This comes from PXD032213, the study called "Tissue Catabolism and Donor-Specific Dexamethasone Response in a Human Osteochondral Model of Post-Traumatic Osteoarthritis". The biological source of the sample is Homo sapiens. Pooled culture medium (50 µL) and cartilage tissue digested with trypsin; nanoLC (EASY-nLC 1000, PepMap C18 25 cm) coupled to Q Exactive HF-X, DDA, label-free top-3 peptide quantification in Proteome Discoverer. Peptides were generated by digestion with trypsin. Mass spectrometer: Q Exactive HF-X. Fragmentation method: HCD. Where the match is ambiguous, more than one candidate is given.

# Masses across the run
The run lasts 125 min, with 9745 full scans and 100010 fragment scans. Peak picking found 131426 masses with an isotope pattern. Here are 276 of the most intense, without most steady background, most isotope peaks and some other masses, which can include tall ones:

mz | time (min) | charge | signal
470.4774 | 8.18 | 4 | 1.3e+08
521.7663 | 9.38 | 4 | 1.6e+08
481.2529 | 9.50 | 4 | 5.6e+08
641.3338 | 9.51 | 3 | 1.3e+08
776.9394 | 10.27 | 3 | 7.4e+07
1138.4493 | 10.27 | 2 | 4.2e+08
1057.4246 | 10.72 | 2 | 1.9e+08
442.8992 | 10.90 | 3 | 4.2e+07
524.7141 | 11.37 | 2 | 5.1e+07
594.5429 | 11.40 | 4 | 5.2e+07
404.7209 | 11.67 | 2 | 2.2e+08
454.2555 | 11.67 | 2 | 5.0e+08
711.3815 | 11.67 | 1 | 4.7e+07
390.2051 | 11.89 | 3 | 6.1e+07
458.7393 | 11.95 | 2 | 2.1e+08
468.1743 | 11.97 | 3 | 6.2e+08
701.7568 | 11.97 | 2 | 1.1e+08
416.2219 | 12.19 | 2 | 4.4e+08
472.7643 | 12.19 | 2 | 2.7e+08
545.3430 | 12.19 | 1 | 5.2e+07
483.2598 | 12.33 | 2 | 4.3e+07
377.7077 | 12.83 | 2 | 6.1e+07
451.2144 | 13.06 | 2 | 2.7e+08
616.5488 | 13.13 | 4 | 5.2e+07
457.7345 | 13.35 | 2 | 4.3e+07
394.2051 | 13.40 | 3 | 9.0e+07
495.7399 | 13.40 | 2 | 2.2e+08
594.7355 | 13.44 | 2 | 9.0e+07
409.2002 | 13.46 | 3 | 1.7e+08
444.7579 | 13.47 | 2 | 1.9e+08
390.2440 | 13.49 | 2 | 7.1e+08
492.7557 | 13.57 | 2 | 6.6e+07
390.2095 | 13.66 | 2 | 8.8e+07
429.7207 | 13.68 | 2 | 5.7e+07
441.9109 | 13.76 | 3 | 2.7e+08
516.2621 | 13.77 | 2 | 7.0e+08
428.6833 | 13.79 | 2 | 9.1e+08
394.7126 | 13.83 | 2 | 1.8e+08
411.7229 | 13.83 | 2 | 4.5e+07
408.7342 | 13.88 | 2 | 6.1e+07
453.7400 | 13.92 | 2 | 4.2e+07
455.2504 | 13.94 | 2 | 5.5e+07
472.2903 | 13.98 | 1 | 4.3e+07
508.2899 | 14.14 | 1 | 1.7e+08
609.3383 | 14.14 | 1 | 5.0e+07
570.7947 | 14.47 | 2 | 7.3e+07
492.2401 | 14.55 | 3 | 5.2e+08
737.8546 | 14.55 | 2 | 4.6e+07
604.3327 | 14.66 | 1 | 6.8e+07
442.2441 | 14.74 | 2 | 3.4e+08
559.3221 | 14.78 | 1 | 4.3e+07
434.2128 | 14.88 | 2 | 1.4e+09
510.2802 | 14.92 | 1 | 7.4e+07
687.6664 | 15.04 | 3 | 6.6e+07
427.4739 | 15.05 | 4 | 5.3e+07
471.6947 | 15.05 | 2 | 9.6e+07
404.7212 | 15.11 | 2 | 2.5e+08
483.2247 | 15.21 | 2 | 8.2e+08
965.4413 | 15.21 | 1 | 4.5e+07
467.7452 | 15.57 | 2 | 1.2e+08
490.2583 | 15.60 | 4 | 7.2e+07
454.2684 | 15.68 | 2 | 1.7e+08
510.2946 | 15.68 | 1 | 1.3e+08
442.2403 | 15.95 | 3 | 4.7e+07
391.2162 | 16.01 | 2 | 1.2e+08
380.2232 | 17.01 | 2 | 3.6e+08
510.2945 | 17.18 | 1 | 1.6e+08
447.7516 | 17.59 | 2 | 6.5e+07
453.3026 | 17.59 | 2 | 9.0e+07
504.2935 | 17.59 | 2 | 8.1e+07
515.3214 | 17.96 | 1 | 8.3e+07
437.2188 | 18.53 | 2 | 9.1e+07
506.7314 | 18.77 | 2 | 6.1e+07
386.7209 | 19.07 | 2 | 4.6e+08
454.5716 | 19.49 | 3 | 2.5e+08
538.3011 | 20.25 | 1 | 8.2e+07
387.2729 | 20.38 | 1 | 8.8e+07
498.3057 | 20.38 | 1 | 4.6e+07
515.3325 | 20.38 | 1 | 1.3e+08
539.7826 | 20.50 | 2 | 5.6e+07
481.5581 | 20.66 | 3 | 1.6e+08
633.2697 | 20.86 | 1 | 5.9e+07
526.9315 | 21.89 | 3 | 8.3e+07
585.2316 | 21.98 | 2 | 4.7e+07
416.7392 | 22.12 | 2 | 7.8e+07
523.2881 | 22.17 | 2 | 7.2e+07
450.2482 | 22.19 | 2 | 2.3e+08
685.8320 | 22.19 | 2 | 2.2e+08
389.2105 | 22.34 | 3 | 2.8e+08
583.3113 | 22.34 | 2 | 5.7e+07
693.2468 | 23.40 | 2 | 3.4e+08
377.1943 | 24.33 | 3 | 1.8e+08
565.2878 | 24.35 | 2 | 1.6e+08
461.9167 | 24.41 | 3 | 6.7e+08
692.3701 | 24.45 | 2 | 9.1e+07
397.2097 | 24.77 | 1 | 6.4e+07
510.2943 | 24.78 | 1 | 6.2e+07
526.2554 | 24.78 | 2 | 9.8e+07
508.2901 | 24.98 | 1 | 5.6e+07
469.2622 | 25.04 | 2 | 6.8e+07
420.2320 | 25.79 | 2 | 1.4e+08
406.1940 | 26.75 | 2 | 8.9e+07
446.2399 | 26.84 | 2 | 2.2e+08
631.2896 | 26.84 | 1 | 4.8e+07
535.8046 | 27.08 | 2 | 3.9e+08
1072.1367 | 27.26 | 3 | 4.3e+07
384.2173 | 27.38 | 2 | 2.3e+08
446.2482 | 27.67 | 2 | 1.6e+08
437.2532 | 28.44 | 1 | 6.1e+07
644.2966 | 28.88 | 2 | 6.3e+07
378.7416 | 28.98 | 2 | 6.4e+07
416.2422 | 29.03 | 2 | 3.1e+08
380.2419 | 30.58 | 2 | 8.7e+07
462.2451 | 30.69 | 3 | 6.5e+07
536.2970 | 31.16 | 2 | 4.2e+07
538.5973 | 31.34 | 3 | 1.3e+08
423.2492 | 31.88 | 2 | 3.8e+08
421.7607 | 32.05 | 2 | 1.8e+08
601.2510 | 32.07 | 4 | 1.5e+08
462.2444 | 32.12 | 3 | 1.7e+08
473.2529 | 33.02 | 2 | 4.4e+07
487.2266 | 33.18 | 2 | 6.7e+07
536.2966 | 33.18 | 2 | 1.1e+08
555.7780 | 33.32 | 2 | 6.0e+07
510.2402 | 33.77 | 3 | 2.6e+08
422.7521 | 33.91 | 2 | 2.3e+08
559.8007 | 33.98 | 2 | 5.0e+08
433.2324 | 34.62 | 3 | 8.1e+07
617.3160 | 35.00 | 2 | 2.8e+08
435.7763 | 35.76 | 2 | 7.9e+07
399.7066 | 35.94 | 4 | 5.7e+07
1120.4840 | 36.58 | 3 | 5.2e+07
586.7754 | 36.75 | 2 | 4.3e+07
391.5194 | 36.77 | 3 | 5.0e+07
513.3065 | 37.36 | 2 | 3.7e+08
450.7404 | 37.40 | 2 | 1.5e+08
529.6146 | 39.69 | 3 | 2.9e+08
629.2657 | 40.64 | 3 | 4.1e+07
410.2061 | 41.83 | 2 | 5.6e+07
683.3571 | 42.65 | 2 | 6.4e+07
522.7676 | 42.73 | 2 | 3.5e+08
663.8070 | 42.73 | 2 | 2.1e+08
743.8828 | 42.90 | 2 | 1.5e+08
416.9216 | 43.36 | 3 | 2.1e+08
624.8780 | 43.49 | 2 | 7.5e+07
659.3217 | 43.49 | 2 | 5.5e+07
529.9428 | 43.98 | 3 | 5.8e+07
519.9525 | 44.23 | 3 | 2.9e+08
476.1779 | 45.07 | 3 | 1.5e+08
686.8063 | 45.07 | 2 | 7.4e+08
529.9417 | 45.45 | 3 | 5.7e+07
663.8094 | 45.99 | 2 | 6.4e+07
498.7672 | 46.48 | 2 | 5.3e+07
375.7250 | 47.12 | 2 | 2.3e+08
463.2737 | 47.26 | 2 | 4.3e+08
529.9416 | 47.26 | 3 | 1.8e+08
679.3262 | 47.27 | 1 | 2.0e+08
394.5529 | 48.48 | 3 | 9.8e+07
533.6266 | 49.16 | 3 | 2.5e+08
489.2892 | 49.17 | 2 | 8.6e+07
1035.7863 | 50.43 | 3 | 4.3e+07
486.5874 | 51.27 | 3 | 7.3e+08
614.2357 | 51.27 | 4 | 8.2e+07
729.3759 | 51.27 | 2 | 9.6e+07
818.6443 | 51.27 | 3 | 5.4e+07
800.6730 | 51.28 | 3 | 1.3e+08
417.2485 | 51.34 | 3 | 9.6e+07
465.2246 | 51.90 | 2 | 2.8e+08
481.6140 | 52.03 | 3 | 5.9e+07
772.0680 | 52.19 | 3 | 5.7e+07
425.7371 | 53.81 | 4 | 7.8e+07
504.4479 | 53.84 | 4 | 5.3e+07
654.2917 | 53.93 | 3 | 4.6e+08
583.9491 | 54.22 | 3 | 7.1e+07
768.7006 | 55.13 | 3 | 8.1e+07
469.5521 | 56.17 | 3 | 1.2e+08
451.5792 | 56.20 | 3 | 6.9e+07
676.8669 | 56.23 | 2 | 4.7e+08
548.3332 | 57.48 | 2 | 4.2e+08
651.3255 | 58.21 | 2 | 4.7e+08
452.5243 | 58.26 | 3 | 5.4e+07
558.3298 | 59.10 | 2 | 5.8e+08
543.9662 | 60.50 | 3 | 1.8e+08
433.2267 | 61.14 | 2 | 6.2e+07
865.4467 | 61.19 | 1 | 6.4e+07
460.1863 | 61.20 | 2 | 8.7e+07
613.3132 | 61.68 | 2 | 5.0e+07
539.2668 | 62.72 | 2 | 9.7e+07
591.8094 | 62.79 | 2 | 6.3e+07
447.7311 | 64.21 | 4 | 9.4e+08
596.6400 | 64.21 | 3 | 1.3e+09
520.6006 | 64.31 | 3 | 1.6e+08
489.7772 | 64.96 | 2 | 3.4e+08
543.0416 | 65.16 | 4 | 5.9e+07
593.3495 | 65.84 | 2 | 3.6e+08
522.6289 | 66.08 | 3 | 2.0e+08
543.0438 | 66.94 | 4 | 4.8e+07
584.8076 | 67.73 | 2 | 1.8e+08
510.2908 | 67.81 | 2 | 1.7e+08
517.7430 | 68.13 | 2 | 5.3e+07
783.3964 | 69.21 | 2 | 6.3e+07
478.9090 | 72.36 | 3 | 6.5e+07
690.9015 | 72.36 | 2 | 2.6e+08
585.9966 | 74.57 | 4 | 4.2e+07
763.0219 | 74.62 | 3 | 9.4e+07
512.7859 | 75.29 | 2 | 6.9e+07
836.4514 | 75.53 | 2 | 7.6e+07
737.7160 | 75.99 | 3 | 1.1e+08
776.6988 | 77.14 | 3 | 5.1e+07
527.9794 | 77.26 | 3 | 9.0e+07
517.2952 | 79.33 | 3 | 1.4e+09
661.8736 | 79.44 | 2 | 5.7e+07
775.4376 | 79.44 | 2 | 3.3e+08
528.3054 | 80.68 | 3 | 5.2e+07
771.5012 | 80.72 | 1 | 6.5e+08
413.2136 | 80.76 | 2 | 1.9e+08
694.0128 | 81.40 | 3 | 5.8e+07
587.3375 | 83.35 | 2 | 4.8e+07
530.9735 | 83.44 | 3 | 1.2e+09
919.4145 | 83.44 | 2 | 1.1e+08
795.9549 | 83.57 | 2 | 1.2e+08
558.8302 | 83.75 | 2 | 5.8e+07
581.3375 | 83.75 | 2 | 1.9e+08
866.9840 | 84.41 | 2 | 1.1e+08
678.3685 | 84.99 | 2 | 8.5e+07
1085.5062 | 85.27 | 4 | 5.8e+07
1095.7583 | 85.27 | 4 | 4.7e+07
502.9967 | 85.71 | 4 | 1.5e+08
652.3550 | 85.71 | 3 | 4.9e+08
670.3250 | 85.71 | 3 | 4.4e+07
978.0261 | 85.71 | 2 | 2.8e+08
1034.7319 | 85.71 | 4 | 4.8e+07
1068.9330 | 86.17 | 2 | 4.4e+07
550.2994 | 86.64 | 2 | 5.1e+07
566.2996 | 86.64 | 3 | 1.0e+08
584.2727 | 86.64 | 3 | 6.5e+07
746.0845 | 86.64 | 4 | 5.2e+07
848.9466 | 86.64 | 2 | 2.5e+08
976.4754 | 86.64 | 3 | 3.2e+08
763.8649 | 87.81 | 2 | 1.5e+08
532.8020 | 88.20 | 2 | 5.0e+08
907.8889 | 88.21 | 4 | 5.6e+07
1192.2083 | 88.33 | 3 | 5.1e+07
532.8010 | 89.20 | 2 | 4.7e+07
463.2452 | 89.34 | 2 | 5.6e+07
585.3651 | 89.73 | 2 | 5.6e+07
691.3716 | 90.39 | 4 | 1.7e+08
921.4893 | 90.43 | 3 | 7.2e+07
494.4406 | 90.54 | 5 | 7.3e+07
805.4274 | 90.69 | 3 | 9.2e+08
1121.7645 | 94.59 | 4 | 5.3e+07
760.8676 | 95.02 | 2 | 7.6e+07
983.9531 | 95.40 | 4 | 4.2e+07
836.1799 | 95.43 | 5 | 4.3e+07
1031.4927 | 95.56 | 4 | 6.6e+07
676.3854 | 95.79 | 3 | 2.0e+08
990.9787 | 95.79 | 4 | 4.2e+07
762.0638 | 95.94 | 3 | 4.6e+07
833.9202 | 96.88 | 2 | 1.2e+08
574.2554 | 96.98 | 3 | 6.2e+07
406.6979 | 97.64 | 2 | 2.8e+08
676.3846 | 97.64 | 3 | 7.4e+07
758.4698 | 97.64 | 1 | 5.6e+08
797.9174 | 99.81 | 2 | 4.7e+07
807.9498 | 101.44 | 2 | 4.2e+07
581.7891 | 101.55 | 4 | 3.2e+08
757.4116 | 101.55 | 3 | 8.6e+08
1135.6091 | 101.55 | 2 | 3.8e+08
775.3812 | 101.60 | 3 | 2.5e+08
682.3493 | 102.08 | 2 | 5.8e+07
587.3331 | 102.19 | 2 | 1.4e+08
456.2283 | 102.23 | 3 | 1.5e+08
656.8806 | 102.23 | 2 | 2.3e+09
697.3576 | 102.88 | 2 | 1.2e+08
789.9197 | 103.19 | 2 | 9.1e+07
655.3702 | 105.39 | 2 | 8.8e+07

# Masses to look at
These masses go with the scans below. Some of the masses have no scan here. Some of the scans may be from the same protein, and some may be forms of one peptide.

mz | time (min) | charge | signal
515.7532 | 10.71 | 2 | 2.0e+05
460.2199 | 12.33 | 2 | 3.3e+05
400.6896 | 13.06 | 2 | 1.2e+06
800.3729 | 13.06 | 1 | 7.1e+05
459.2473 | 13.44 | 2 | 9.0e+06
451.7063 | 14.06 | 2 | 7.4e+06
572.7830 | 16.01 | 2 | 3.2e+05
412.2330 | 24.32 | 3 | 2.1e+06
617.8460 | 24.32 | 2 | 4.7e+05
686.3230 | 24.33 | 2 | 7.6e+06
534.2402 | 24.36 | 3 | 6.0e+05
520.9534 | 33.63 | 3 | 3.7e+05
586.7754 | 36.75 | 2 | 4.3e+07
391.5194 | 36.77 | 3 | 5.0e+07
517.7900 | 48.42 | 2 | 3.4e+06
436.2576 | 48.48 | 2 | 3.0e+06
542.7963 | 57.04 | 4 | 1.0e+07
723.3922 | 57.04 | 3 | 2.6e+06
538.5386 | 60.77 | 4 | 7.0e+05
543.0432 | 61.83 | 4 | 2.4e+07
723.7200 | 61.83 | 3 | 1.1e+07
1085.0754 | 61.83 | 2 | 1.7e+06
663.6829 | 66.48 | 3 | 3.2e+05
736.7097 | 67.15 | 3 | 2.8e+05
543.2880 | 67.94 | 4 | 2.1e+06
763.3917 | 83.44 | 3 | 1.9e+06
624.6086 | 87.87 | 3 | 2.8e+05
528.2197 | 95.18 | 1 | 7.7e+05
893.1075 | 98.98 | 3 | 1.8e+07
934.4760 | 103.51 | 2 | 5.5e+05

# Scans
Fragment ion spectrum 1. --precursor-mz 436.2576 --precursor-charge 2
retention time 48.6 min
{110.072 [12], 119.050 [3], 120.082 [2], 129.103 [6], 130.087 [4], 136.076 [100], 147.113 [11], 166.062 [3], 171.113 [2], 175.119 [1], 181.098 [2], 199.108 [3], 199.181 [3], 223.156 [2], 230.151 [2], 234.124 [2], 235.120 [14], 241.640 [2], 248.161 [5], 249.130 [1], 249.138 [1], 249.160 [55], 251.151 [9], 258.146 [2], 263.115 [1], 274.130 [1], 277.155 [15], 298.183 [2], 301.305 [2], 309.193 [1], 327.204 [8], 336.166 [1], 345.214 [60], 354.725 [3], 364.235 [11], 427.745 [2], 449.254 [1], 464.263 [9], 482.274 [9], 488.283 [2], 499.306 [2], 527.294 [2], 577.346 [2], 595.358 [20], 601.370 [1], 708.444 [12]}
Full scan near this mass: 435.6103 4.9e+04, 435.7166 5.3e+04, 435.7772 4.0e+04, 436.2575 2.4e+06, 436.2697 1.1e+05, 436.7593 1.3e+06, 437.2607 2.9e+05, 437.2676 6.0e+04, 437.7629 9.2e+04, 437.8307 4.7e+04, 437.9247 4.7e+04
Peaks accounted for:
ion	m/z
immonium H	110.072
y1-H2O	129.103
y1-NH3	130.087
immonium Y	136.076
y1	147.113
internal PT-CO	171.113
internal PT-H2O	181.098
internal PT	199.108
internal IH-CO	223.156
y2-H2O	230.151
internal HP	235.120
y4^2	241.640
y2	248.161
a2	249.160
internal IH	251.151
b2	277.155
y5^2	298.183
y3-H2O	327.204
internal HPT	336.166
y3	345.214
y6^2	354.725
internal LIH	364.235
p-NH3^2	427.745
internal IHPT	449.254
y4-H2O	464.263
y4	482.274
a4	499.306
b4	527.294
y5-H2O	577.346
y5	595.358
y6	708.444
Top candidate: YLIHPTK [almost certain, 99%]
Source protein: Hyaluronan and proteoglycan link protein 1 (HAPLN1, P10915)

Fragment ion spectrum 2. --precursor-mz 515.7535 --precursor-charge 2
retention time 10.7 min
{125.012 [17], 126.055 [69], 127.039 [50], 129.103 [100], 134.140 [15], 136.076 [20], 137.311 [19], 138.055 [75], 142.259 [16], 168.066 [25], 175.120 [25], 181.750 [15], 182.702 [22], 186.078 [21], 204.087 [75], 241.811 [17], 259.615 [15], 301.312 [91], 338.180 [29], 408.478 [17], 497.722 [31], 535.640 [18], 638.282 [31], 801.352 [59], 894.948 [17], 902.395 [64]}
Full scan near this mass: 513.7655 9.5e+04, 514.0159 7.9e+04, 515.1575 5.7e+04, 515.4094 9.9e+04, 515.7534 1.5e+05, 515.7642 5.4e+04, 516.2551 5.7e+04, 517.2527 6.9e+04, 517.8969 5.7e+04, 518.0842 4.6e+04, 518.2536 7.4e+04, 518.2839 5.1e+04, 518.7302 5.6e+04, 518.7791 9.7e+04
Peaks accounted for:
ion	m/z
immonium Y	136.076
y1	175.120
y6	638.282
y7	801.352
y8	902.395
Top candidate: KTYGGYQ(+0.98)GR [highly likely, 90%]
Source protein: Hyaluronan and proteoglycan link protein 1 (HAPLN1, P10915)

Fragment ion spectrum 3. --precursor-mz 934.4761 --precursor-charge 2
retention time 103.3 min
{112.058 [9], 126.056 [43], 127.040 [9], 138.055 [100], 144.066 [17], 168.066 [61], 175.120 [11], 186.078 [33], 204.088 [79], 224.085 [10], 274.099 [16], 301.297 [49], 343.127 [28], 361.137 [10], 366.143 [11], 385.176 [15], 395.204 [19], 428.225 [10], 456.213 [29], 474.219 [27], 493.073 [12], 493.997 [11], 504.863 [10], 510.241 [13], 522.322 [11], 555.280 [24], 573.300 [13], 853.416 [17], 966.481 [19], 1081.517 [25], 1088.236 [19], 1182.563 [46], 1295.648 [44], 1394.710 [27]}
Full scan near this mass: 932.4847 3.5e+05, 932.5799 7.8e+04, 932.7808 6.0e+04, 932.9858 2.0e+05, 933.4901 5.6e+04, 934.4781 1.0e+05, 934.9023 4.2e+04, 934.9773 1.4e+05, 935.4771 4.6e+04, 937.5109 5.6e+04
Peaks accounted for:
ion	m/z
y1	175.120
b3	274.099
b4-H2O	343.127
b4	361.137
y3	395.204
b5-H2O	456.213
b5	474.219
b6-H2O	555.280
y7	853.416
y8	966.481
y9	1081.517
y10	1182.563
y11	1295.648
y12	1394.710
Top candidate: SDASLVITDLTLEDYGR [almost certain, 99%]
Source protein: Hyaluronan and proteoglycan link protein 1 (HAPLN1, P10915)

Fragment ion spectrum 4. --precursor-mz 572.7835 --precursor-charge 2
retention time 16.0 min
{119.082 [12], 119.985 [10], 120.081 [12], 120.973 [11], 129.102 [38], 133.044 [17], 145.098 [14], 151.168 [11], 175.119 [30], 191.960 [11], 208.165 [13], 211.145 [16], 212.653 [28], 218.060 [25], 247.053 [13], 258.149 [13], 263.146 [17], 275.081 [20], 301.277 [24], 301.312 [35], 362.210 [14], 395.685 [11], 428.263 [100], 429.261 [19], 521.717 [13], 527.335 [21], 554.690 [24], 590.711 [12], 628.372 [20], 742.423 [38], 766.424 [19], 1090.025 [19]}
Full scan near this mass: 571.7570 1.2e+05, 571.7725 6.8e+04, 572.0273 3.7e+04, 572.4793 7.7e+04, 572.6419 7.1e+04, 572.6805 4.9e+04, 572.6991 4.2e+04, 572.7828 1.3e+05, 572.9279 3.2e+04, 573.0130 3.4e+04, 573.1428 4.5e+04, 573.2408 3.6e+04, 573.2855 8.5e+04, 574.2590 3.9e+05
Peaks accounted for:
ion	m/z
a1	133.044
y1	175.119
b2	218.060
b3	275.081
y4	428.263
y5	527.335
y7	742.423
Top candidate: C(+57.02)GGQNTVPGVR [almost certain, 99%]
Source protein: Hyaluronan and proteoglycan link protein 1 (HAPLN1, P10915)

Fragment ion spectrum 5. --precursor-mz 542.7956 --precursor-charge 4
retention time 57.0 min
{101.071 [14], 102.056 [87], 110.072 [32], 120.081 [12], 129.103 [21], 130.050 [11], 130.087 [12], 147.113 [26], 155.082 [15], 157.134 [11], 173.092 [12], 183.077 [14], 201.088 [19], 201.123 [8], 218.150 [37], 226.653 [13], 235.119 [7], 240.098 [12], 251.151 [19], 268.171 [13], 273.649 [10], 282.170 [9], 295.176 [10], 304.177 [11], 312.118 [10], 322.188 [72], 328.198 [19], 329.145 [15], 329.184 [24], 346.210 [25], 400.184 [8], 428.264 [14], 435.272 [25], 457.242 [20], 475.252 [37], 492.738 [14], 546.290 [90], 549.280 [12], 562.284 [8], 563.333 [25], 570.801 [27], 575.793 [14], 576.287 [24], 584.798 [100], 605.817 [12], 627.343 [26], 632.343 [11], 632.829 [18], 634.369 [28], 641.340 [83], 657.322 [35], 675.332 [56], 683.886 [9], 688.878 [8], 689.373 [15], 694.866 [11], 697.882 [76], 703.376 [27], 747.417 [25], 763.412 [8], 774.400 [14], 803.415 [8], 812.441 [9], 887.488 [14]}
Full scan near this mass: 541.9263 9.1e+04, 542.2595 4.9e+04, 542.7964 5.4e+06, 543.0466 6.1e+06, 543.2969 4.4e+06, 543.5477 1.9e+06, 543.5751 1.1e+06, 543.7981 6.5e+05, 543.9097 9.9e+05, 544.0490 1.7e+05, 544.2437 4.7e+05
Peaks accounted for:
ion	m/z
immonium Q	101.071
immonium E	102.056
immonium H	110.072
y1-H2O	129.103
y1-NH3	130.087
y1	147.113
internal GP	155.082
a2	157.134
internal AE-CO	173.092
internal AE-H2O	183.077
internal AE	201.088
y2-NH3	201.123
y2	218.150
internal PH	235.119
internal IH	251.151
y5^2	273.649
b5^2	282.170
b3-H2O	304.177
b3	322.188
y3-H2O	328.198
internal QAE	329.145
y3-NH3	329.184
y3	346.210
internal AEQA	400.184
b4	435.272
y4-H2O	457.242
y4	475.252
y5	546.290
b5	563.333
b11-H2O^2	575.793
b11-NH3^2	576.287
b11^2	584.798
b12-NH3^2	632.829
b6	634.369
b12^2	641.340
y6-H2O	657.322
y6	675.332
b13-H2O^2	688.878
b13-NH3^2	689.373
y13-NH3^2	694.866
b13^2	697.882
y13^2	703.376
b14^2	747.417
b7	763.412
y7	774.400
y15^2	803.415
y8	887.488
Top candidate: AIHIQAENGPHLLVEAEQAK [almost certain, 99%]
Source protein: Hyaluronan and proteoglycan link protein 1 (HAPLN1, P10915)

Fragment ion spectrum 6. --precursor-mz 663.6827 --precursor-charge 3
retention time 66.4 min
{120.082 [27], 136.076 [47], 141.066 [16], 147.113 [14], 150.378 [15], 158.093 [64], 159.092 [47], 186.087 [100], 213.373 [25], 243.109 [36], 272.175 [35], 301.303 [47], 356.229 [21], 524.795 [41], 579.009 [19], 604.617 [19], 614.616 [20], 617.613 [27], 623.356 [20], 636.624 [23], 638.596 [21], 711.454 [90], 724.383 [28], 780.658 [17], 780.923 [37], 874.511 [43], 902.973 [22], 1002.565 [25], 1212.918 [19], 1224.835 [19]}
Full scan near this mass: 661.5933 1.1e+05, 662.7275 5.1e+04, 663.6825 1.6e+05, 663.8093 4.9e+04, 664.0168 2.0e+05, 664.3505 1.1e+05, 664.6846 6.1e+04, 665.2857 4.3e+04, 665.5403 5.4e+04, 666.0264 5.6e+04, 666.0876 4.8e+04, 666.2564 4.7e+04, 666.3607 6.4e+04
Peaks accounted for:
ion	m/z
immonium Y	136.076
a2	158.093
immonium W	159.092
b2	186.087
b3	243.109
y2	272.175
y6^2	356.229
y11^2	623.356
y6	711.454
y13^2	724.383
y14^2	780.923
y7	874.511
y8	1002.565
Top candidate: NAGWLSDGSVQYPITKPR [almost certain, 99%]
Source protein: Hyaluronan and proteoglycan link protein 1 (HAPLN1, P10915)

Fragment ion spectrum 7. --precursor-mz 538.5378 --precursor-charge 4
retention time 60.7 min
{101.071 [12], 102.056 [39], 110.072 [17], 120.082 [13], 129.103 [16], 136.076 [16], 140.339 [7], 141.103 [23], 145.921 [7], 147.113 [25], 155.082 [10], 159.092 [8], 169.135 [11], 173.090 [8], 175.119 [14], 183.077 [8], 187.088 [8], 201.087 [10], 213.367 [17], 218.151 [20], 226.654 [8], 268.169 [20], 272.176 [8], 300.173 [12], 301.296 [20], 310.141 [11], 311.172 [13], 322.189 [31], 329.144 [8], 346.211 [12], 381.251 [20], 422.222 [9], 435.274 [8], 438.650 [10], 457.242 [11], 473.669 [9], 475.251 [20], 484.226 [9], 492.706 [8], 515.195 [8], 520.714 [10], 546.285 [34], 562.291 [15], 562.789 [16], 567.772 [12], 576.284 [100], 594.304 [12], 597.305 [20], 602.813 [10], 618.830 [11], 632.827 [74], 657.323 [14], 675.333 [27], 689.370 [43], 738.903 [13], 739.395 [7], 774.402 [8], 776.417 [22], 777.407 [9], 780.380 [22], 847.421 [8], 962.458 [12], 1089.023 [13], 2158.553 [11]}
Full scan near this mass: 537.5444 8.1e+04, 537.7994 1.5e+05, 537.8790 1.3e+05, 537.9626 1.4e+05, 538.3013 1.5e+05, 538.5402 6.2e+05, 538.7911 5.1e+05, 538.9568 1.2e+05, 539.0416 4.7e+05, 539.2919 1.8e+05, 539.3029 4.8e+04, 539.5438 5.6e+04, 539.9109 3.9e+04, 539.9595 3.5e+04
Peaks accounted for:
ion	m/z
immonium Q	101.071
immonium E	102.056
immonium H	110.072
y1-H2O	129.103
y1	147.113
internal GP	155.082
internal AE-H2O	183.077
internal AE	201.087
y2	218.151
b3	322.189
internal QAE	329.144
y3	346.211
b12^3	422.222
b4	435.274
y4-H2O	457.242
y4	475.251
y5	546.285
b11-NH3^2	567.772
b11^2	576.284
b12^2	632.827
y6-H2O	657.323
y6	675.333
b13^2	689.370
b14^2	738.903
y7	774.402
Top candidate: AIHIQAEN(-17.03)GPHLLVEAEQAK [about even, 45%]; AIHIQ(-17.03)AENGPHLLVEAEQAK [less likely, 25%]
Positional isomers that this scan does not fully resolve.
Source protein: Hyaluronan and proteoglycan link protein 1 (HAPLN1, P10915), if the peptide is right

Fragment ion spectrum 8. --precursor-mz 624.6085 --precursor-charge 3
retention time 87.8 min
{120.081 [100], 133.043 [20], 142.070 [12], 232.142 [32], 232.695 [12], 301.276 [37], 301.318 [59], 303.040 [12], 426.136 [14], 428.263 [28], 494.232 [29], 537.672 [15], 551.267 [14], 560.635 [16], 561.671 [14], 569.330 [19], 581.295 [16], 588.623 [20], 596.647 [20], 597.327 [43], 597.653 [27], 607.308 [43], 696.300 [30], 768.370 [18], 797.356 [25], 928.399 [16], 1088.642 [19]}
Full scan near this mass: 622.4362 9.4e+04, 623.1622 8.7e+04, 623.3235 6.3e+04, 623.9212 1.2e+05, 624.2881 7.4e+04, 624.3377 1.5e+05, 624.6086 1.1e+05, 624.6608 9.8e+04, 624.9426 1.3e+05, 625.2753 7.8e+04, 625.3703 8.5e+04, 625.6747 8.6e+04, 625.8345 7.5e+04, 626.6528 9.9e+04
Peaks accounted for:
ion	m/z
immonium F	120.081
immonium C(cam)	133.043
y2	232.142
y4	494.232
y6	696.300
b6	768.370
y7	797.356
b7	928.399
Top candidate: SRYDVFC(+57.02)FTSN(+0.98)FN(+0.98)GR [highly likely, 90%]
Source protein: Hyaluronan and proteoglycan link protein 1 (HAPLN1, P10915)

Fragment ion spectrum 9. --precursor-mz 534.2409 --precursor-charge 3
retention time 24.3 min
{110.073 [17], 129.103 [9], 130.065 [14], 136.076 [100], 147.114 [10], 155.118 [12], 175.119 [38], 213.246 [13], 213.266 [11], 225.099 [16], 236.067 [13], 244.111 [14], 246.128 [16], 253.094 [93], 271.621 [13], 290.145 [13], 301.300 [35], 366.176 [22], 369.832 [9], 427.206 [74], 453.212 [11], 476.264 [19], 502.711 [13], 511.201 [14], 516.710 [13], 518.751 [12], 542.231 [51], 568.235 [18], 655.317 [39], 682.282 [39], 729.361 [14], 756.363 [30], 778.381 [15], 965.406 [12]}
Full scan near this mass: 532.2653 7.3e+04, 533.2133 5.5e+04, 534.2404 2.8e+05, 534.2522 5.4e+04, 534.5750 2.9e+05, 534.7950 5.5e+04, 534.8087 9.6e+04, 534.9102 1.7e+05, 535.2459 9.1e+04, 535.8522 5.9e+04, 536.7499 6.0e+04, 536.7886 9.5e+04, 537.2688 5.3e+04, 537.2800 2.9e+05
Peaks accounted for:
ion	m/z
immonium H	110.073
immonium Y	136.076
y1	175.119
a2	225.099
b2	253.094
y4^2	271.621
y2	290.145
b3	366.176
y3	427.206
b4	453.212
y4	542.231
b5	568.235
y5	655.317
b6	682.282
y6	756.363
Top candidate: DHLSDNYTLDHDR [almost certain, 99%]
Source protein: Hyaluronan and proteoglycan link protein 1 (HAPLN1, P10915)

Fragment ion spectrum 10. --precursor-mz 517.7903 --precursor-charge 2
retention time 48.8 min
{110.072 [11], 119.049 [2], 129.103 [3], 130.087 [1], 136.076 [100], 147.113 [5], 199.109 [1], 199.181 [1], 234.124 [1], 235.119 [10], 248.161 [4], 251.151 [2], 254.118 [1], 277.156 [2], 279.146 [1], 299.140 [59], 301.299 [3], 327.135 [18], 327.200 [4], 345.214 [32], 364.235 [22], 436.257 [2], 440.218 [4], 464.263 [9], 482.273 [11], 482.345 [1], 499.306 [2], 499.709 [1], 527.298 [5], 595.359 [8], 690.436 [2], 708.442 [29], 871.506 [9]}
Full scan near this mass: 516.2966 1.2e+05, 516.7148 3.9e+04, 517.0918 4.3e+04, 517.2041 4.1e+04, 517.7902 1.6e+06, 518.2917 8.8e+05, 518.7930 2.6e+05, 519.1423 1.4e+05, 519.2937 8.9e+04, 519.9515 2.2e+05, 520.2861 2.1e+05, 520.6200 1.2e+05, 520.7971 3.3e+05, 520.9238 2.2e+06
Compared with scan 1, this peptide measures about 163.07 Da heavier. Shared peaks include that scan's y1, y2, y3, y4, y5 and y6. Shifted by that mass, divided by the ion's charge: that scan's b2 to 440.218 (b3 here), y6^2 to 436.257 (y7^2 here).
Peaks accounted for:
ion	m/z
immonium H	110.072
y1-H2O	129.103
y1-NH3	130.087
immonium Y	136.076
y1	147.113
internal PT	199.109
internal HP	235.119
y2	248.161
internal IH	251.151
internal YL	277.156
a2	299.140
b2	327.135
y3-H2O	327.200
y3	345.214
internal LIH	364.235
y7^2	436.257
b3	440.218
y4-H2O	464.263
y4	482.273
internal YLIH	527.298
y5	595.359
y6-H2O	690.436
y6	708.442
y7	871.506
Top candidate: YYLIHPTK [almost certain, 99%]
Source protein: Hyaluronan and proteoglycan link protein 1 (HAPLN1, P10915)

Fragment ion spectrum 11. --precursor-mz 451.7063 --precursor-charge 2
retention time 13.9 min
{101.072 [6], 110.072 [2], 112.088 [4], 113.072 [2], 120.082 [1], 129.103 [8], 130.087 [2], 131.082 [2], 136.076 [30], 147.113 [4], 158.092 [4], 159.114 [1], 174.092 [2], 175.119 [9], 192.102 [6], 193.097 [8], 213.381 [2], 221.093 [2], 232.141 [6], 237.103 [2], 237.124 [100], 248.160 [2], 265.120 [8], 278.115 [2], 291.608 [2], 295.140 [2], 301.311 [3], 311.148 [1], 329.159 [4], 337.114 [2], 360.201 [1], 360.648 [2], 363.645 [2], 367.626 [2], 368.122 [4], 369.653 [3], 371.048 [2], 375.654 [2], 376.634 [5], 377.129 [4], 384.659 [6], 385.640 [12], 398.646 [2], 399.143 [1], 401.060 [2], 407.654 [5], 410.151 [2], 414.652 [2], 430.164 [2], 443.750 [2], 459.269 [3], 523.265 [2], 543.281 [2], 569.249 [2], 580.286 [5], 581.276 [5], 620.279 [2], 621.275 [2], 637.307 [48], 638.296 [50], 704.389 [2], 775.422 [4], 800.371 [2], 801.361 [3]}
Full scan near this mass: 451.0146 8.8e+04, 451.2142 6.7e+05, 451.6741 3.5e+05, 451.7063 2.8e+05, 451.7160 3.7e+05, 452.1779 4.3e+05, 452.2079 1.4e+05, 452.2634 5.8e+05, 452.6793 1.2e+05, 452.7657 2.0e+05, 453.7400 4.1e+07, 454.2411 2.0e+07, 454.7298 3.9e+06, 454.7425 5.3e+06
Peaks accounted for: no assignments
Top candidate: unknown

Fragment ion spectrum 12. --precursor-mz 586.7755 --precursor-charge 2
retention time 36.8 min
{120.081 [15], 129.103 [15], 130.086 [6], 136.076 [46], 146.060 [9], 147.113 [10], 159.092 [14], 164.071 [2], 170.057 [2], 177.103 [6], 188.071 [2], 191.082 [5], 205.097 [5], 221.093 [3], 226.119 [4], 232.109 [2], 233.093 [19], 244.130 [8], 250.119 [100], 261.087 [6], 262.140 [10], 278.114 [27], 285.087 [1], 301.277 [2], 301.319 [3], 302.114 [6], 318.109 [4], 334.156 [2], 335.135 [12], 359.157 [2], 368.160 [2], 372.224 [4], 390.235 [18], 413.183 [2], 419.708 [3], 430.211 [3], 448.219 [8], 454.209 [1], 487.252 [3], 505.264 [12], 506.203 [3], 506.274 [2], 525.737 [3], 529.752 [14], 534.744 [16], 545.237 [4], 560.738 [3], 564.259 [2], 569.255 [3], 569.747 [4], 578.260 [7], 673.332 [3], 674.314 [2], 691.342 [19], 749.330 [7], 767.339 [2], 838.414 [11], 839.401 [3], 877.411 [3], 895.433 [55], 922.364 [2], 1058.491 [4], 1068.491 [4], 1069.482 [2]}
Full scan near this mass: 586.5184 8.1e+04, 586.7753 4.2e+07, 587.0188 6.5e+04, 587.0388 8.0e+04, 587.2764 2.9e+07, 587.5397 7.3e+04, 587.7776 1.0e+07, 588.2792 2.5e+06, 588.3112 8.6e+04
Peaks accounted for:
ion	m/z
immonium F	120.081
y1-H2O	129.103
y1-NH3	130.086
immonium Y	136.076
y1	147.113
immonium W	159.092
internal GF-CO	177.103
internal GF	205.097
internal YG	221.093
y2-H2O	244.130
a2	250.119
b2-NH3	261.087
y2	262.140
b2	278.114
internal WD	302.114
b3-NH3	318.109
internal FW	334.156
b3	335.135
internal DKD	359.157
internal YGF	368.160
y3-H2O	372.224
y3	390.235
y6^2	419.708
internal WDK	430.211
y7^2	448.219
y4-H2O	487.252
y4	505.264
internal GFWD	506.203
y8^2	529.752
internal WDKD	545.237
p-NH3^2	578.260
y5-H2O	673.332
y5-NH3	674.314
y5	691.342
y6	838.414
y7	895.433
y8	1058.491
Top candidate: NYGFWDKDK [almost certain, 99%]
Source protein: Hyaluronan and proteoglycan link protein 1 (HAPLN1, P10915)

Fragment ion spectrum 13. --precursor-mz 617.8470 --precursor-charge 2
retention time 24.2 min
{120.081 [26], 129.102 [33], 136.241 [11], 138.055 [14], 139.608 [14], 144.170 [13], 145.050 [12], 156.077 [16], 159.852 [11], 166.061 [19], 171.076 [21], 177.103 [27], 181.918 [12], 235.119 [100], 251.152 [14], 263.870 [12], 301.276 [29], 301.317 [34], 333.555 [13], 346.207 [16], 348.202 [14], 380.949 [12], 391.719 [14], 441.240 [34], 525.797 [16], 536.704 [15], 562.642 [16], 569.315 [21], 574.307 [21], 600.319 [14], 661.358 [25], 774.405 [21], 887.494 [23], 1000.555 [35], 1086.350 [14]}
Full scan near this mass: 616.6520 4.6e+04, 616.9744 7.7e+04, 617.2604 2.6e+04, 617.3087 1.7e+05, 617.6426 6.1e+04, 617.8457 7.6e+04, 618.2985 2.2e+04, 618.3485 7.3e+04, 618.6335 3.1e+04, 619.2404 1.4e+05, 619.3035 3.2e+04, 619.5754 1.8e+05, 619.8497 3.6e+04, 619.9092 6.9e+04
Compared with scan 5, the neutral mass is about 933.47 Da lighter. The peaks in common include scan 5's y3, y7 and y8.
Peaks accounted for:
ion	m/z
y1-H2O	129.102
b2	235.119
y3	346.207
b3	348.202
y10^2	569.315
y7	774.405
y8	887.494
y9	1000.555
Top candidate: PHLLVEAEQAK [almost certain, 99%]
Source protein: Hyaluronan and proteoglycan link protein 1 (HAPLN1, P10915)

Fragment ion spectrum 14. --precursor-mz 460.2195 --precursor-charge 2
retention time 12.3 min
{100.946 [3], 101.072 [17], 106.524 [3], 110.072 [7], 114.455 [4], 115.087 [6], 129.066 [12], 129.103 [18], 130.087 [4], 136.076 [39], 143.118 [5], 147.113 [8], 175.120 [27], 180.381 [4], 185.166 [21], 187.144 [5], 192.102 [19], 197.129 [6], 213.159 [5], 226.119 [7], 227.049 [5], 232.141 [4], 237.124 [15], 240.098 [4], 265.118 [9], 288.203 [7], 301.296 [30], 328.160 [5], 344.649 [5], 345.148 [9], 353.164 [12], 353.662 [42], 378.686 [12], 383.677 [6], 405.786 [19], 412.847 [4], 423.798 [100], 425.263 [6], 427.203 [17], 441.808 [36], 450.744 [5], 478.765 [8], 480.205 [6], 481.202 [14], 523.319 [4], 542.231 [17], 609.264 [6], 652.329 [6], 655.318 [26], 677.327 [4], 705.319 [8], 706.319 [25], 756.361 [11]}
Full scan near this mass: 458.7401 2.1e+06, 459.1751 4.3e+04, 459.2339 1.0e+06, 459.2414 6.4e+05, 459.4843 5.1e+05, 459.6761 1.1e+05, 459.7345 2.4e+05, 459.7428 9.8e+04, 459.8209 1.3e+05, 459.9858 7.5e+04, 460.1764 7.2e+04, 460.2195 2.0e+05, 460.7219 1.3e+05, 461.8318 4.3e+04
Compared with scan 9, this peptide measures about 681.28 Da lighter. Recurring here: scan 9's y1, y3, y4, y5 and y6.
Peaks accounted for:
ion	m/z
immonium H	110.072
immonium Y	136.076
y1	175.120
a2	237.124
b2	265.118
y5^2	328.160
y6^2	378.686
y3	427.203
internal LDHD	481.202
y4	542.231
y5	655.318
y6	756.361
Top candidate: YTLDHDR [almost certain, 98%]
Source protein: Hyaluronan and proteoglycan link protein 1 (HAPLN1, P10915)

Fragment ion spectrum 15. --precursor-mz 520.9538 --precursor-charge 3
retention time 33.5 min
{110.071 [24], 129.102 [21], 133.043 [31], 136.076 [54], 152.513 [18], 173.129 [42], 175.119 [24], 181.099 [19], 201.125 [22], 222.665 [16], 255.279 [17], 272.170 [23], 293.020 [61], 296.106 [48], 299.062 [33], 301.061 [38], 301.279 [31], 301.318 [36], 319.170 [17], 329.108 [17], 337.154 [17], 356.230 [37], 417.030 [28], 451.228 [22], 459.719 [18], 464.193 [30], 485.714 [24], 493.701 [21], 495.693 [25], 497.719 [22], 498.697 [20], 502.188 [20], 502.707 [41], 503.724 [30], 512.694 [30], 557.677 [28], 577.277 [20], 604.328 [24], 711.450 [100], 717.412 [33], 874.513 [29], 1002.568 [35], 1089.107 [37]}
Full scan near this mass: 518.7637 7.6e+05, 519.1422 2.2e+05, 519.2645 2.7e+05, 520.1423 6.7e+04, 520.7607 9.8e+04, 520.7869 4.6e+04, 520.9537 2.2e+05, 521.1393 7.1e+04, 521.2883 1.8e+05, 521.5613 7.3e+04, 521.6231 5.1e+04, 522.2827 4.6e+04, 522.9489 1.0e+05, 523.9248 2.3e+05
Compared with scan 6, this peptide measures about 428.19 Da lighter. Recurring here: scan 6's y2, y6, y6^2, y7 and y8.
Peaks accounted for:
ion	m/z
immonium Y	136.076
a2	173.129
y1	175.119
b2	201.125
y2	272.170
y6^2	356.230
y6	711.450
y7	874.513
y8	1002.568
Top candidate: LSDGSVQYPITKPR [highly likely, 90%]
Source protein: Hyaluronan and proteoglycan link protein 1 (HAPLN1, P10915)

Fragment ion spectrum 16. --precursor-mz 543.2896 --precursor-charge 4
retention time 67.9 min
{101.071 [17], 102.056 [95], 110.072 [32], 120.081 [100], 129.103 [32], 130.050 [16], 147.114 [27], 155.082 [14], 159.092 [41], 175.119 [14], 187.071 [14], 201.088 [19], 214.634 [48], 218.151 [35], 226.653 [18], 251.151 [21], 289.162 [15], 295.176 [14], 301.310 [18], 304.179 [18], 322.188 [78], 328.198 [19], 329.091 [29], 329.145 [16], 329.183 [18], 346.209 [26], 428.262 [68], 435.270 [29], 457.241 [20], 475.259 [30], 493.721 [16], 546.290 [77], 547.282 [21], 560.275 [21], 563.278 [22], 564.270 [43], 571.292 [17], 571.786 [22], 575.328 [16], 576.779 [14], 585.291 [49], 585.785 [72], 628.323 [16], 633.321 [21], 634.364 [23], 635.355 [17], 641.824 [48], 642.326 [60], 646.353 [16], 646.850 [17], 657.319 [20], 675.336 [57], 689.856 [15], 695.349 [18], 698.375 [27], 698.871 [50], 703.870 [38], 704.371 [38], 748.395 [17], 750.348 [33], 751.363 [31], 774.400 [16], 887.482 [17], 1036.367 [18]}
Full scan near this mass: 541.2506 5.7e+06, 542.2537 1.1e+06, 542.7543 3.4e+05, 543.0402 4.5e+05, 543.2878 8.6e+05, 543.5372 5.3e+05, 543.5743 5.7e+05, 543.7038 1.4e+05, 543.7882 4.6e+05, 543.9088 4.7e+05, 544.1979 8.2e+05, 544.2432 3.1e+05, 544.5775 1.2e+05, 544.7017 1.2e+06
Peaks accounted for:
ion	m/z
immonium Q	101.071
immonium E	102.056
immonium H	110.072
y1-H2O	129.103
y1	147.114
internal GP	155.082
internal Q(+0.98)A	201.088
y2	218.151
internal IH	251.151
b3-H2O	304.179
b3	322.188
y3-H2O	328.198
internal AEQ	329.145
y3-NH3	329.183
y3	346.209
b4	435.270
y4-H2O	457.241
y4	475.259
y5	546.290
b5-NH3	547.282
b11-H2O^2	576.779
b11^2	585.785
b12-H2O^2	633.321
b6	635.355
b12^2	642.326
y12^2	646.353
y12^2 M+1	646.850
y6-H2O	657.319
y6	675.336
b13-H2O^2	689.856
y13-NH3^2	695.349
b13^2	698.871
y13^2	703.870
y13^2 M+1	704.371
b14^2	748.395
y7	774.400
y8	887.482
Top candidate: AIHIQ(+0.98)AEN(+0.98)GPHLLVEAEQAK [about even, 50%]; AIHIQAEN(+0.98)GPHLLVEAEQAK isolated at M+1 [about even, 45%]
Deamidation and a 13C precursor both add about 1 Da.
Source protein: Hyaluronan and proteoglycan link protein 1 (HAPLN1, P10915)

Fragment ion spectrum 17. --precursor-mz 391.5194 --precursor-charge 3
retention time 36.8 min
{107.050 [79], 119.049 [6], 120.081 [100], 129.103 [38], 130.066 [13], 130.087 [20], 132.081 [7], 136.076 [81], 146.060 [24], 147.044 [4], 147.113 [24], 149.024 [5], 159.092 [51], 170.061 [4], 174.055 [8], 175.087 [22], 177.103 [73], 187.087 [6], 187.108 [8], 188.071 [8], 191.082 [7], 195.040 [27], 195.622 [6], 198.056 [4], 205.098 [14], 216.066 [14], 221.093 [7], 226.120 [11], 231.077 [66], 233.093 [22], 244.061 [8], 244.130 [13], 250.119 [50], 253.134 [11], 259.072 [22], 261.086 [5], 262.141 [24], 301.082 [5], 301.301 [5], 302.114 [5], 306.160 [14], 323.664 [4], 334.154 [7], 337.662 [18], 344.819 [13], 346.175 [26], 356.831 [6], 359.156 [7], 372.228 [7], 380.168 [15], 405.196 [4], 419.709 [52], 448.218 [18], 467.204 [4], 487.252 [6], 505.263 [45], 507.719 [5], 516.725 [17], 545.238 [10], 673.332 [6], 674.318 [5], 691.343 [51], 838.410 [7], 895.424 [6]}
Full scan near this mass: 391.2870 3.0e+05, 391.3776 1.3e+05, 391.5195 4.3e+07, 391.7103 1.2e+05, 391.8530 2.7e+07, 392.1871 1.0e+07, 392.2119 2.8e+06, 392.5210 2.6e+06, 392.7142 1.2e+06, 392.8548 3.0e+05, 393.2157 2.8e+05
The same neutral mass as scan 12, in a different charge state and at about the same time. Shared peaks include scan 12's y1, y2, y4, y5, y6, y6^2, y7 and y7^2.
Peaks accounted for:
ion	m/z
immonium F	120.081
y1-H2O	129.103
y1-NH3	130.087
immonium Y	136.076
y1	147.113
immonium W	159.092
internal GF-CO	177.103
y3-NH3^2	187.108
y3^2	195.622
internal GF	205.098
internal YG	221.093
y2-H2O	244.130
a2	250.119
y4^2	253.134
b2-NH3	261.086
y2	262.141
internal WD	302.114
internal FW-CO	306.160
internal FW	334.154
y5-NH3^2	337.662
y5^2	346.175
internal DKD	359.156
y3-H2O	372.228
y6^2	419.709
y7^2	448.218
y4-H2O	487.252
y4	505.263
internal WDKD	545.238
y5-H2O	673.332
y5-NH3	674.318
y5	691.343
y6	838.410
y7	895.424
Top candidate: NYGFWDKDK [almost certain, 99%]
Source protein: Hyaluronan and proteoglycan link protein 1 (HAPLN1, P10915)

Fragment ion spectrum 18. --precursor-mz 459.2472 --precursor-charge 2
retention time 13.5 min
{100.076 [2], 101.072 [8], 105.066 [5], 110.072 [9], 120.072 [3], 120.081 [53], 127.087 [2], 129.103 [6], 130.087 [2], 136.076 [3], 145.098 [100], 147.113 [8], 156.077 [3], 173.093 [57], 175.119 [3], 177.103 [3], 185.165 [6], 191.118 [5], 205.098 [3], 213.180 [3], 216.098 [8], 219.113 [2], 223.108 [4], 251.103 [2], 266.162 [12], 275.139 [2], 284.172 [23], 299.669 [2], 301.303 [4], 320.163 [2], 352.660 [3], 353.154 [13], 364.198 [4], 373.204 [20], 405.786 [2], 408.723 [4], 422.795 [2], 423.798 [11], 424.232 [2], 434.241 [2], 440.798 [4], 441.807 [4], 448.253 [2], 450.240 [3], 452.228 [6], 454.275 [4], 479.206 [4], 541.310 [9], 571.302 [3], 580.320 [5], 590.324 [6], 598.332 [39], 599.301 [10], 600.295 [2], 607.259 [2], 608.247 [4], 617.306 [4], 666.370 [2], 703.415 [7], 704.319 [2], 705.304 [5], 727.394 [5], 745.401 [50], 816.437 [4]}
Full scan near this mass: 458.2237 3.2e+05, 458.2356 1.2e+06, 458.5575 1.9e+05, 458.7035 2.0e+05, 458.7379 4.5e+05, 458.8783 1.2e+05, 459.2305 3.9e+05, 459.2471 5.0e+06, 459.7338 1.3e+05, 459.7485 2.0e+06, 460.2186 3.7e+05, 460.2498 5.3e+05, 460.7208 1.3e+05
Peaks accounted for:
ion	m/z
immonium H	110.072
immonium F	120.081
y1-H2O	129.103
y1-NH3	130.087
a2	145.098
y1	147.113
b2	173.093
internal FG-CO	177.103
internal AF-CO	191.118
internal FG	205.098
internal AF	219.113
y2-H2O	266.162
y2	284.172
y6^2	299.669
b3	320.163
y7-H2O^2	364.198
y7^2	373.204
y8^2	408.723
p-H2O^2	450.240
y4	454.275
y5	541.310
y6-H2O	580.320
y6	598.332
y7-H2O	727.394
y7	745.401
y8	816.437
Top candidate: TAFGSGIHK [almost certain, 99%]
Source protein: Hyaluronan and proteoglycan link protein 1 (HAPLN1, P10915)

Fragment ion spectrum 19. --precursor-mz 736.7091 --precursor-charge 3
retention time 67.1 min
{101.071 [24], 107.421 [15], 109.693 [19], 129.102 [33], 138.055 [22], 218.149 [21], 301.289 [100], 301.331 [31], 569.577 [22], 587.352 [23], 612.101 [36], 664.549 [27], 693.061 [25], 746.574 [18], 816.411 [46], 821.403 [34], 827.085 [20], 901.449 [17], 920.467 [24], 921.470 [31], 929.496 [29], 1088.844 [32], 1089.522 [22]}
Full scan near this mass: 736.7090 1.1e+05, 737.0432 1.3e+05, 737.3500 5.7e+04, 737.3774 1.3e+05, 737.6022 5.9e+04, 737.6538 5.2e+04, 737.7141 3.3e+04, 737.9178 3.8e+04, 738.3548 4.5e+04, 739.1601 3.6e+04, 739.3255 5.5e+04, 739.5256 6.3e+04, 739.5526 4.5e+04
Peaks accounted for:
ion	m/z
immonium Q	101.071
y1-H2O	129.102
y2	218.149
y6	587.352
y8	816.411
b7	821.403
b8	920.467
y9	929.496
y10	1089.522
Top candidate: KLTYDEAVQAC(+57.02)LNDGAQIAK [highly likely, 90%]
Source protein: Hyaluronan and proteoglycan link protein 1 (HAPLN1, P10915)

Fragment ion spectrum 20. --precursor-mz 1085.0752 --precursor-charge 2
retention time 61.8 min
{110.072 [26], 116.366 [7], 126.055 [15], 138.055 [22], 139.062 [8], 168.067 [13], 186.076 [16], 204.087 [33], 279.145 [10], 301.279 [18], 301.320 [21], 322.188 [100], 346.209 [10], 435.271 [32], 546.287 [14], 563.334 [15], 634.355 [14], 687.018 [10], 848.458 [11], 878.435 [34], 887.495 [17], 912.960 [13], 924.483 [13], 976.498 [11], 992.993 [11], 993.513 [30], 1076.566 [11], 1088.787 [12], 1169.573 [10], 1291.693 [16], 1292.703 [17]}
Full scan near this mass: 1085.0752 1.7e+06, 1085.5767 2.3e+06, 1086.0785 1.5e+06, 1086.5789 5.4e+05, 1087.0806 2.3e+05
Compared with scan 5, the neutral mass is about 0.98 Da heavier. Shared peaks include that scan's b3, b4, b5, b6, y3, y5 and y8.
Peaks accounted for:
ion	m/z
immonium H	110.072
b3	322.188
y3	346.209
b4	435.271
y5	546.287
b5	563.334
b6	634.355
b8	878.435
y8	887.495
y17^2	924.483
b18^2	976.498
y18^2	992.993
p-NH3^2	1076.566
b11	1169.573
y12	1291.693
y12 M+1	1292.703
Top candidate: AIHIQAEN(+0.98)GPHLLVEAEQAK [almost certain, 98%]
Source protein: Hyaluronan and proteoglycan link protein 1 (HAPLN1, P10915)

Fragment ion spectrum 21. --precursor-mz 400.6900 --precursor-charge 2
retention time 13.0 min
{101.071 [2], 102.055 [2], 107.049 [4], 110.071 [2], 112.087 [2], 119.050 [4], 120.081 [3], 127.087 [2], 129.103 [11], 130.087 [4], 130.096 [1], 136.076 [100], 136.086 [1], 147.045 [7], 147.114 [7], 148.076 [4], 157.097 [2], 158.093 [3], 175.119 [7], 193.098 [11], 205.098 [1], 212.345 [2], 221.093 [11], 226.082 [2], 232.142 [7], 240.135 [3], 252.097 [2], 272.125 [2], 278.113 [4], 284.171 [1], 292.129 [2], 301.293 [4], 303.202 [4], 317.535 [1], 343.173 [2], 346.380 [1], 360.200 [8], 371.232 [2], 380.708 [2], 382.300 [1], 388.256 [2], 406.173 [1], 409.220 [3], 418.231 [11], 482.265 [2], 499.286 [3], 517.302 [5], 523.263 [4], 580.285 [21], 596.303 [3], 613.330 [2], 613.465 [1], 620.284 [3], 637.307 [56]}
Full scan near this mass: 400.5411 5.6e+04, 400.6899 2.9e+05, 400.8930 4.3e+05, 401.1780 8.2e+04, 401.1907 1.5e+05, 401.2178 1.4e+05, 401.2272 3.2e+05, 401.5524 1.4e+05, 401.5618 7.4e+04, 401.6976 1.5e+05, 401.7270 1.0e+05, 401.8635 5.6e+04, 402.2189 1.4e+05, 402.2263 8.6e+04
Peaks accounted for:
ion	m/z
immonium Q	101.071
immonium R-NH3	112.087
immonium Y	136.076
y1-NH3	158.093
y1	175.119
a2	193.098
b2	221.093
y2	232.142
b3	278.113
internal YQ	292.129
y3-NH3	343.173
y3	360.200
internal GGYQ	406.173
y4	523.263
y5	580.285
y6-NH3	620.284
y6	637.307
Top candidate: YGGYQGR [almost certain, 99%]
Source protein: Hyaluronan and proteoglycan link protein 1 (HAPLN1, P10915)

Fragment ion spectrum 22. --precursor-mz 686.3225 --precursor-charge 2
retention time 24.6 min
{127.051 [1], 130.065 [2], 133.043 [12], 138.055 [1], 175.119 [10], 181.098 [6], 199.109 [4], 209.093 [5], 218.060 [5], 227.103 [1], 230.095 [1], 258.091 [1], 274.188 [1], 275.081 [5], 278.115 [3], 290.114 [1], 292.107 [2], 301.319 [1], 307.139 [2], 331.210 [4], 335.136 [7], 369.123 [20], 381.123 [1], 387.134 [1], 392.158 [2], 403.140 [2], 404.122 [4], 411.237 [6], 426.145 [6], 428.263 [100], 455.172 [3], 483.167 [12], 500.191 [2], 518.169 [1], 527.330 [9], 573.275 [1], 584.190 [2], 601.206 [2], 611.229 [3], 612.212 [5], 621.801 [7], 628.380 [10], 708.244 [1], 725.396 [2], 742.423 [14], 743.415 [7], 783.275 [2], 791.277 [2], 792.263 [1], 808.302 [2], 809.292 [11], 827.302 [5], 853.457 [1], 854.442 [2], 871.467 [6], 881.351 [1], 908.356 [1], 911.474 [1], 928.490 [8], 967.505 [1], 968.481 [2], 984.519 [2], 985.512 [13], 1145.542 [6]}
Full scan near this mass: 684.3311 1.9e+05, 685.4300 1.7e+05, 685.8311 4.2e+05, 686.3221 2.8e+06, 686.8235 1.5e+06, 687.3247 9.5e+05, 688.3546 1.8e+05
Compared with scan 4, the neutral mass is about 227.08 Da heavier. Shared peaks include scan 4's y1, y4, y5 and y7.
Peaks accounted for:
ion	m/z
immonium C(cam)	133.043
y1	175.119
a2	199.109
b2-H2O	209.093
internal C(+57.02)G	218.060
b2	227.103
internal PC(+57.02)-CO	230.095
internal PC(+57.02)	258.091
y2	274.188
internal C(+57.02)GG	275.081
y3	331.210
b3-H2O	369.123
b3	387.134
internal C(+57.02)GGQ(+0.98)	404.122
y4-NH3	411.237
b4-H2O	426.145
y4	428.263
b5-H2O	483.167
y5	527.330
y11^2	573.275
b6-H2O	612.212
y12^2	621.801
y6	628.380
y7-NH3	725.396
y7	742.423
b8-H2O	827.302
y8-H2O	853.457
y8-NH3	854.442
y8	871.467
y9	928.490
y10-H2O	967.505
y10-NH3	968.481
y10	985.512
y11	1145.542
Top candidate: EPC(+57.02)GGQ(+0.98)NTVPGVR [about even, 55%]; EPC(+57.02)GGQN(+0.98)TVPGVR [about even, 45%]
Positional isomers that this scan does not fully resolve.
Source protein: Hyaluronan and proteoglycan link protein 1 (HAPLN1, P10915)

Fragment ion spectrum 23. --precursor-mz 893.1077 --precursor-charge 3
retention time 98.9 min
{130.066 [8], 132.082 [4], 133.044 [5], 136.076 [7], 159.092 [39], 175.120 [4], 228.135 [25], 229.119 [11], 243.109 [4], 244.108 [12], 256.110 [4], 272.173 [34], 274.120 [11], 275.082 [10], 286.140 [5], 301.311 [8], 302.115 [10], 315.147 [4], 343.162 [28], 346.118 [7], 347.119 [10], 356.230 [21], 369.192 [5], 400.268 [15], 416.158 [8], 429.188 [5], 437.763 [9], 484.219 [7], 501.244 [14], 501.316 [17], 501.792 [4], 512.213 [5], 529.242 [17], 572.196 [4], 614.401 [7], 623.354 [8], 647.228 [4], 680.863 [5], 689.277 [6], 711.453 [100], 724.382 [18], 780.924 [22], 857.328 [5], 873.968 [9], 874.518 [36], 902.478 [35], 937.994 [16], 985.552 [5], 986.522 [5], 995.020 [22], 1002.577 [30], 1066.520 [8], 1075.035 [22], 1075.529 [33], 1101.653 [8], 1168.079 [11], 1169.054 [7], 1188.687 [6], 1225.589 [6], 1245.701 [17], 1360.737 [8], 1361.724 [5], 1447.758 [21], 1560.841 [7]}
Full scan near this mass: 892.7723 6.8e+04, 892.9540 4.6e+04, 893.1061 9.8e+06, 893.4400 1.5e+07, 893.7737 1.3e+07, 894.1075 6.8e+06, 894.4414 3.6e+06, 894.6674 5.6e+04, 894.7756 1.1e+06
Compared with scan 6, this peptide measures about 688.28 Da heavier. Shared peaks include that scan's y2, y6, y6^2, y7, y8, y11^2, y13^2 and y14^2.
Peaks accounted for:
ion	m/z
immonium C(cam)	133.044
immonium Y	136.076
immonium W	159.092
y1	175.120
b3	228.135
internal LD	229.119
internal NAG	243.109
internal GW	244.108
y2	272.173
internal DW-CO	274.120
internal C(+57.02)N	275.082
internal GLD	286.140
internal DW	302.115
internal AGW	315.147
b4	343.162
internal C(+57.02)NA	346.118
internal WC(+57.02)	347.119
y6^2	356.230
y3	400.268
internal NAGW	429.188
y7^2	437.763
a5	501.244
y4	501.316
y8^2	501.792
b5	529.242
y5	614.401
y11^2	623.354
y12^2	680.863
b6	689.277
y6	711.453
y13^2	724.382
y14^2	780.924
b8-NH3	857.328
y15^2	873.968
y7	874.518
y16^2	902.478
y17^2	937.994
y8-NH3	985.552
y18^2	995.020
y8	1002.577
y19-NH3^2	1066.520
y19^2	1075.035
y19^2 M+1	1075.529
y9	1101.653
y20^2	1168.079
y10	1188.687
y21^2	1225.589
y11	1245.701
y12	1360.737
y13	1447.758
y14	1560.841
Top candidate: GGLDWC(+57.02)NAGWLSDGSVQYPITKPR [almost certain, 99%]
Source protein: Hyaluronan and proteoglycan link protein 1 (HAPLN1, P10915)

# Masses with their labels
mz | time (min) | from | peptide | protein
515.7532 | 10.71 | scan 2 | KTYGGYQ(+0.98)GR | HAPLN1
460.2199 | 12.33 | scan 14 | YTLDHDR | HAPLN1
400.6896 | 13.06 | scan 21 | YGGYQGR | HAPLN1
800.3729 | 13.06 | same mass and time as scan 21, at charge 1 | YGGYQGR | HAPLN1
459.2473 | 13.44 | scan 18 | TAFGSGIHK | HAPLN1
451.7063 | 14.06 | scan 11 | no label | -
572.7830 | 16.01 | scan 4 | C(+57.02)GGQNTVPGVR | HAPLN1
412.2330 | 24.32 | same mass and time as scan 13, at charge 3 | PHLLVEAEQAK | HAPLN1
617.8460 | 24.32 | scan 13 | PHLLVEAEQAK | HAPLN1
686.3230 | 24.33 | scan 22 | EPC(+57.02)GGQ(+0.98)NTVPGVR (site uncertain) | HAPLN1
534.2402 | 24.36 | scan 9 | DHLSDNYTLDHDR | HAPLN1
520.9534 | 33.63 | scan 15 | LSDGSVQYPITKPR | HAPLN1
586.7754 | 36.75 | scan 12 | NYGFWDKDK | HAPLN1
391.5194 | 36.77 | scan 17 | NYGFWDKDK | HAPLN1
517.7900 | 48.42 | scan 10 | YYLIHPTK | HAPLN1
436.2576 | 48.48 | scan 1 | YLIHPTK | HAPLN1
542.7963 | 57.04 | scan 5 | AIHIQAENGPHLLVEAEQAK | HAPLN1
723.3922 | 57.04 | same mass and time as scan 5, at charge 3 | AIHIQAENGPHLLVEAEQAK | HAPLN1
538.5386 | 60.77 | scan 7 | AIHIQAEN(-17.03)GPHLLVEAEQAK (only a guess) | HAPLN1, if the peptide is right
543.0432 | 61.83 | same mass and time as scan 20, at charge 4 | AIHIQAEN(+0.98)GPHLLVEAEQAK | HAPLN1
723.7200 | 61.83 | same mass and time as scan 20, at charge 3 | AIHIQAEN(+0.98)GPHLLVEAEQAK | HAPLN1
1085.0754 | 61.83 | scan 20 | AIHIQAEN(+0.98)GPHLLVEAEQAK | HAPLN1
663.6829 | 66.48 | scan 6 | NAGWLSDGSVQYPITKPR | HAPLN1
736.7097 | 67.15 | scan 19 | KLTYDEAVQAC(+57.02)LNDGAQIAK | HAPLN1
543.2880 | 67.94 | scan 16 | AIHIQ(+0.98)AEN(+0.98)GPHLLVEAEQAK (uncertain) | HAPLN1
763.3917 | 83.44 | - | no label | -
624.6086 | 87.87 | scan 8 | SRYDVFC(+57.02)FTSN(+0.98)FN(+0.98)GR | HAPLN1
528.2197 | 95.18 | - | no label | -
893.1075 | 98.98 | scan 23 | GGLDWC(+57.02)NAGWLSDGSVQYPITKPR | HAPLN1
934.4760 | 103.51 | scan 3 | SDASLVITDLTLEDYGR | HAPLN1

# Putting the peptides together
- Scans 1, 2, 3, 4, 5, 6, 8, 9, 10, 12, 13, 14, 15, 16, 17, 18, 19, 20, 21, 22 and 23: 18 peptides of Hyaluronan and proteoglycan link protein 1 (HAPLN1, P10915). These scans cover residues 16-48, 68-76, 103-111, 120-136, 200-260 and 262-288 of its 354 residues. Scan 7 may belong here too.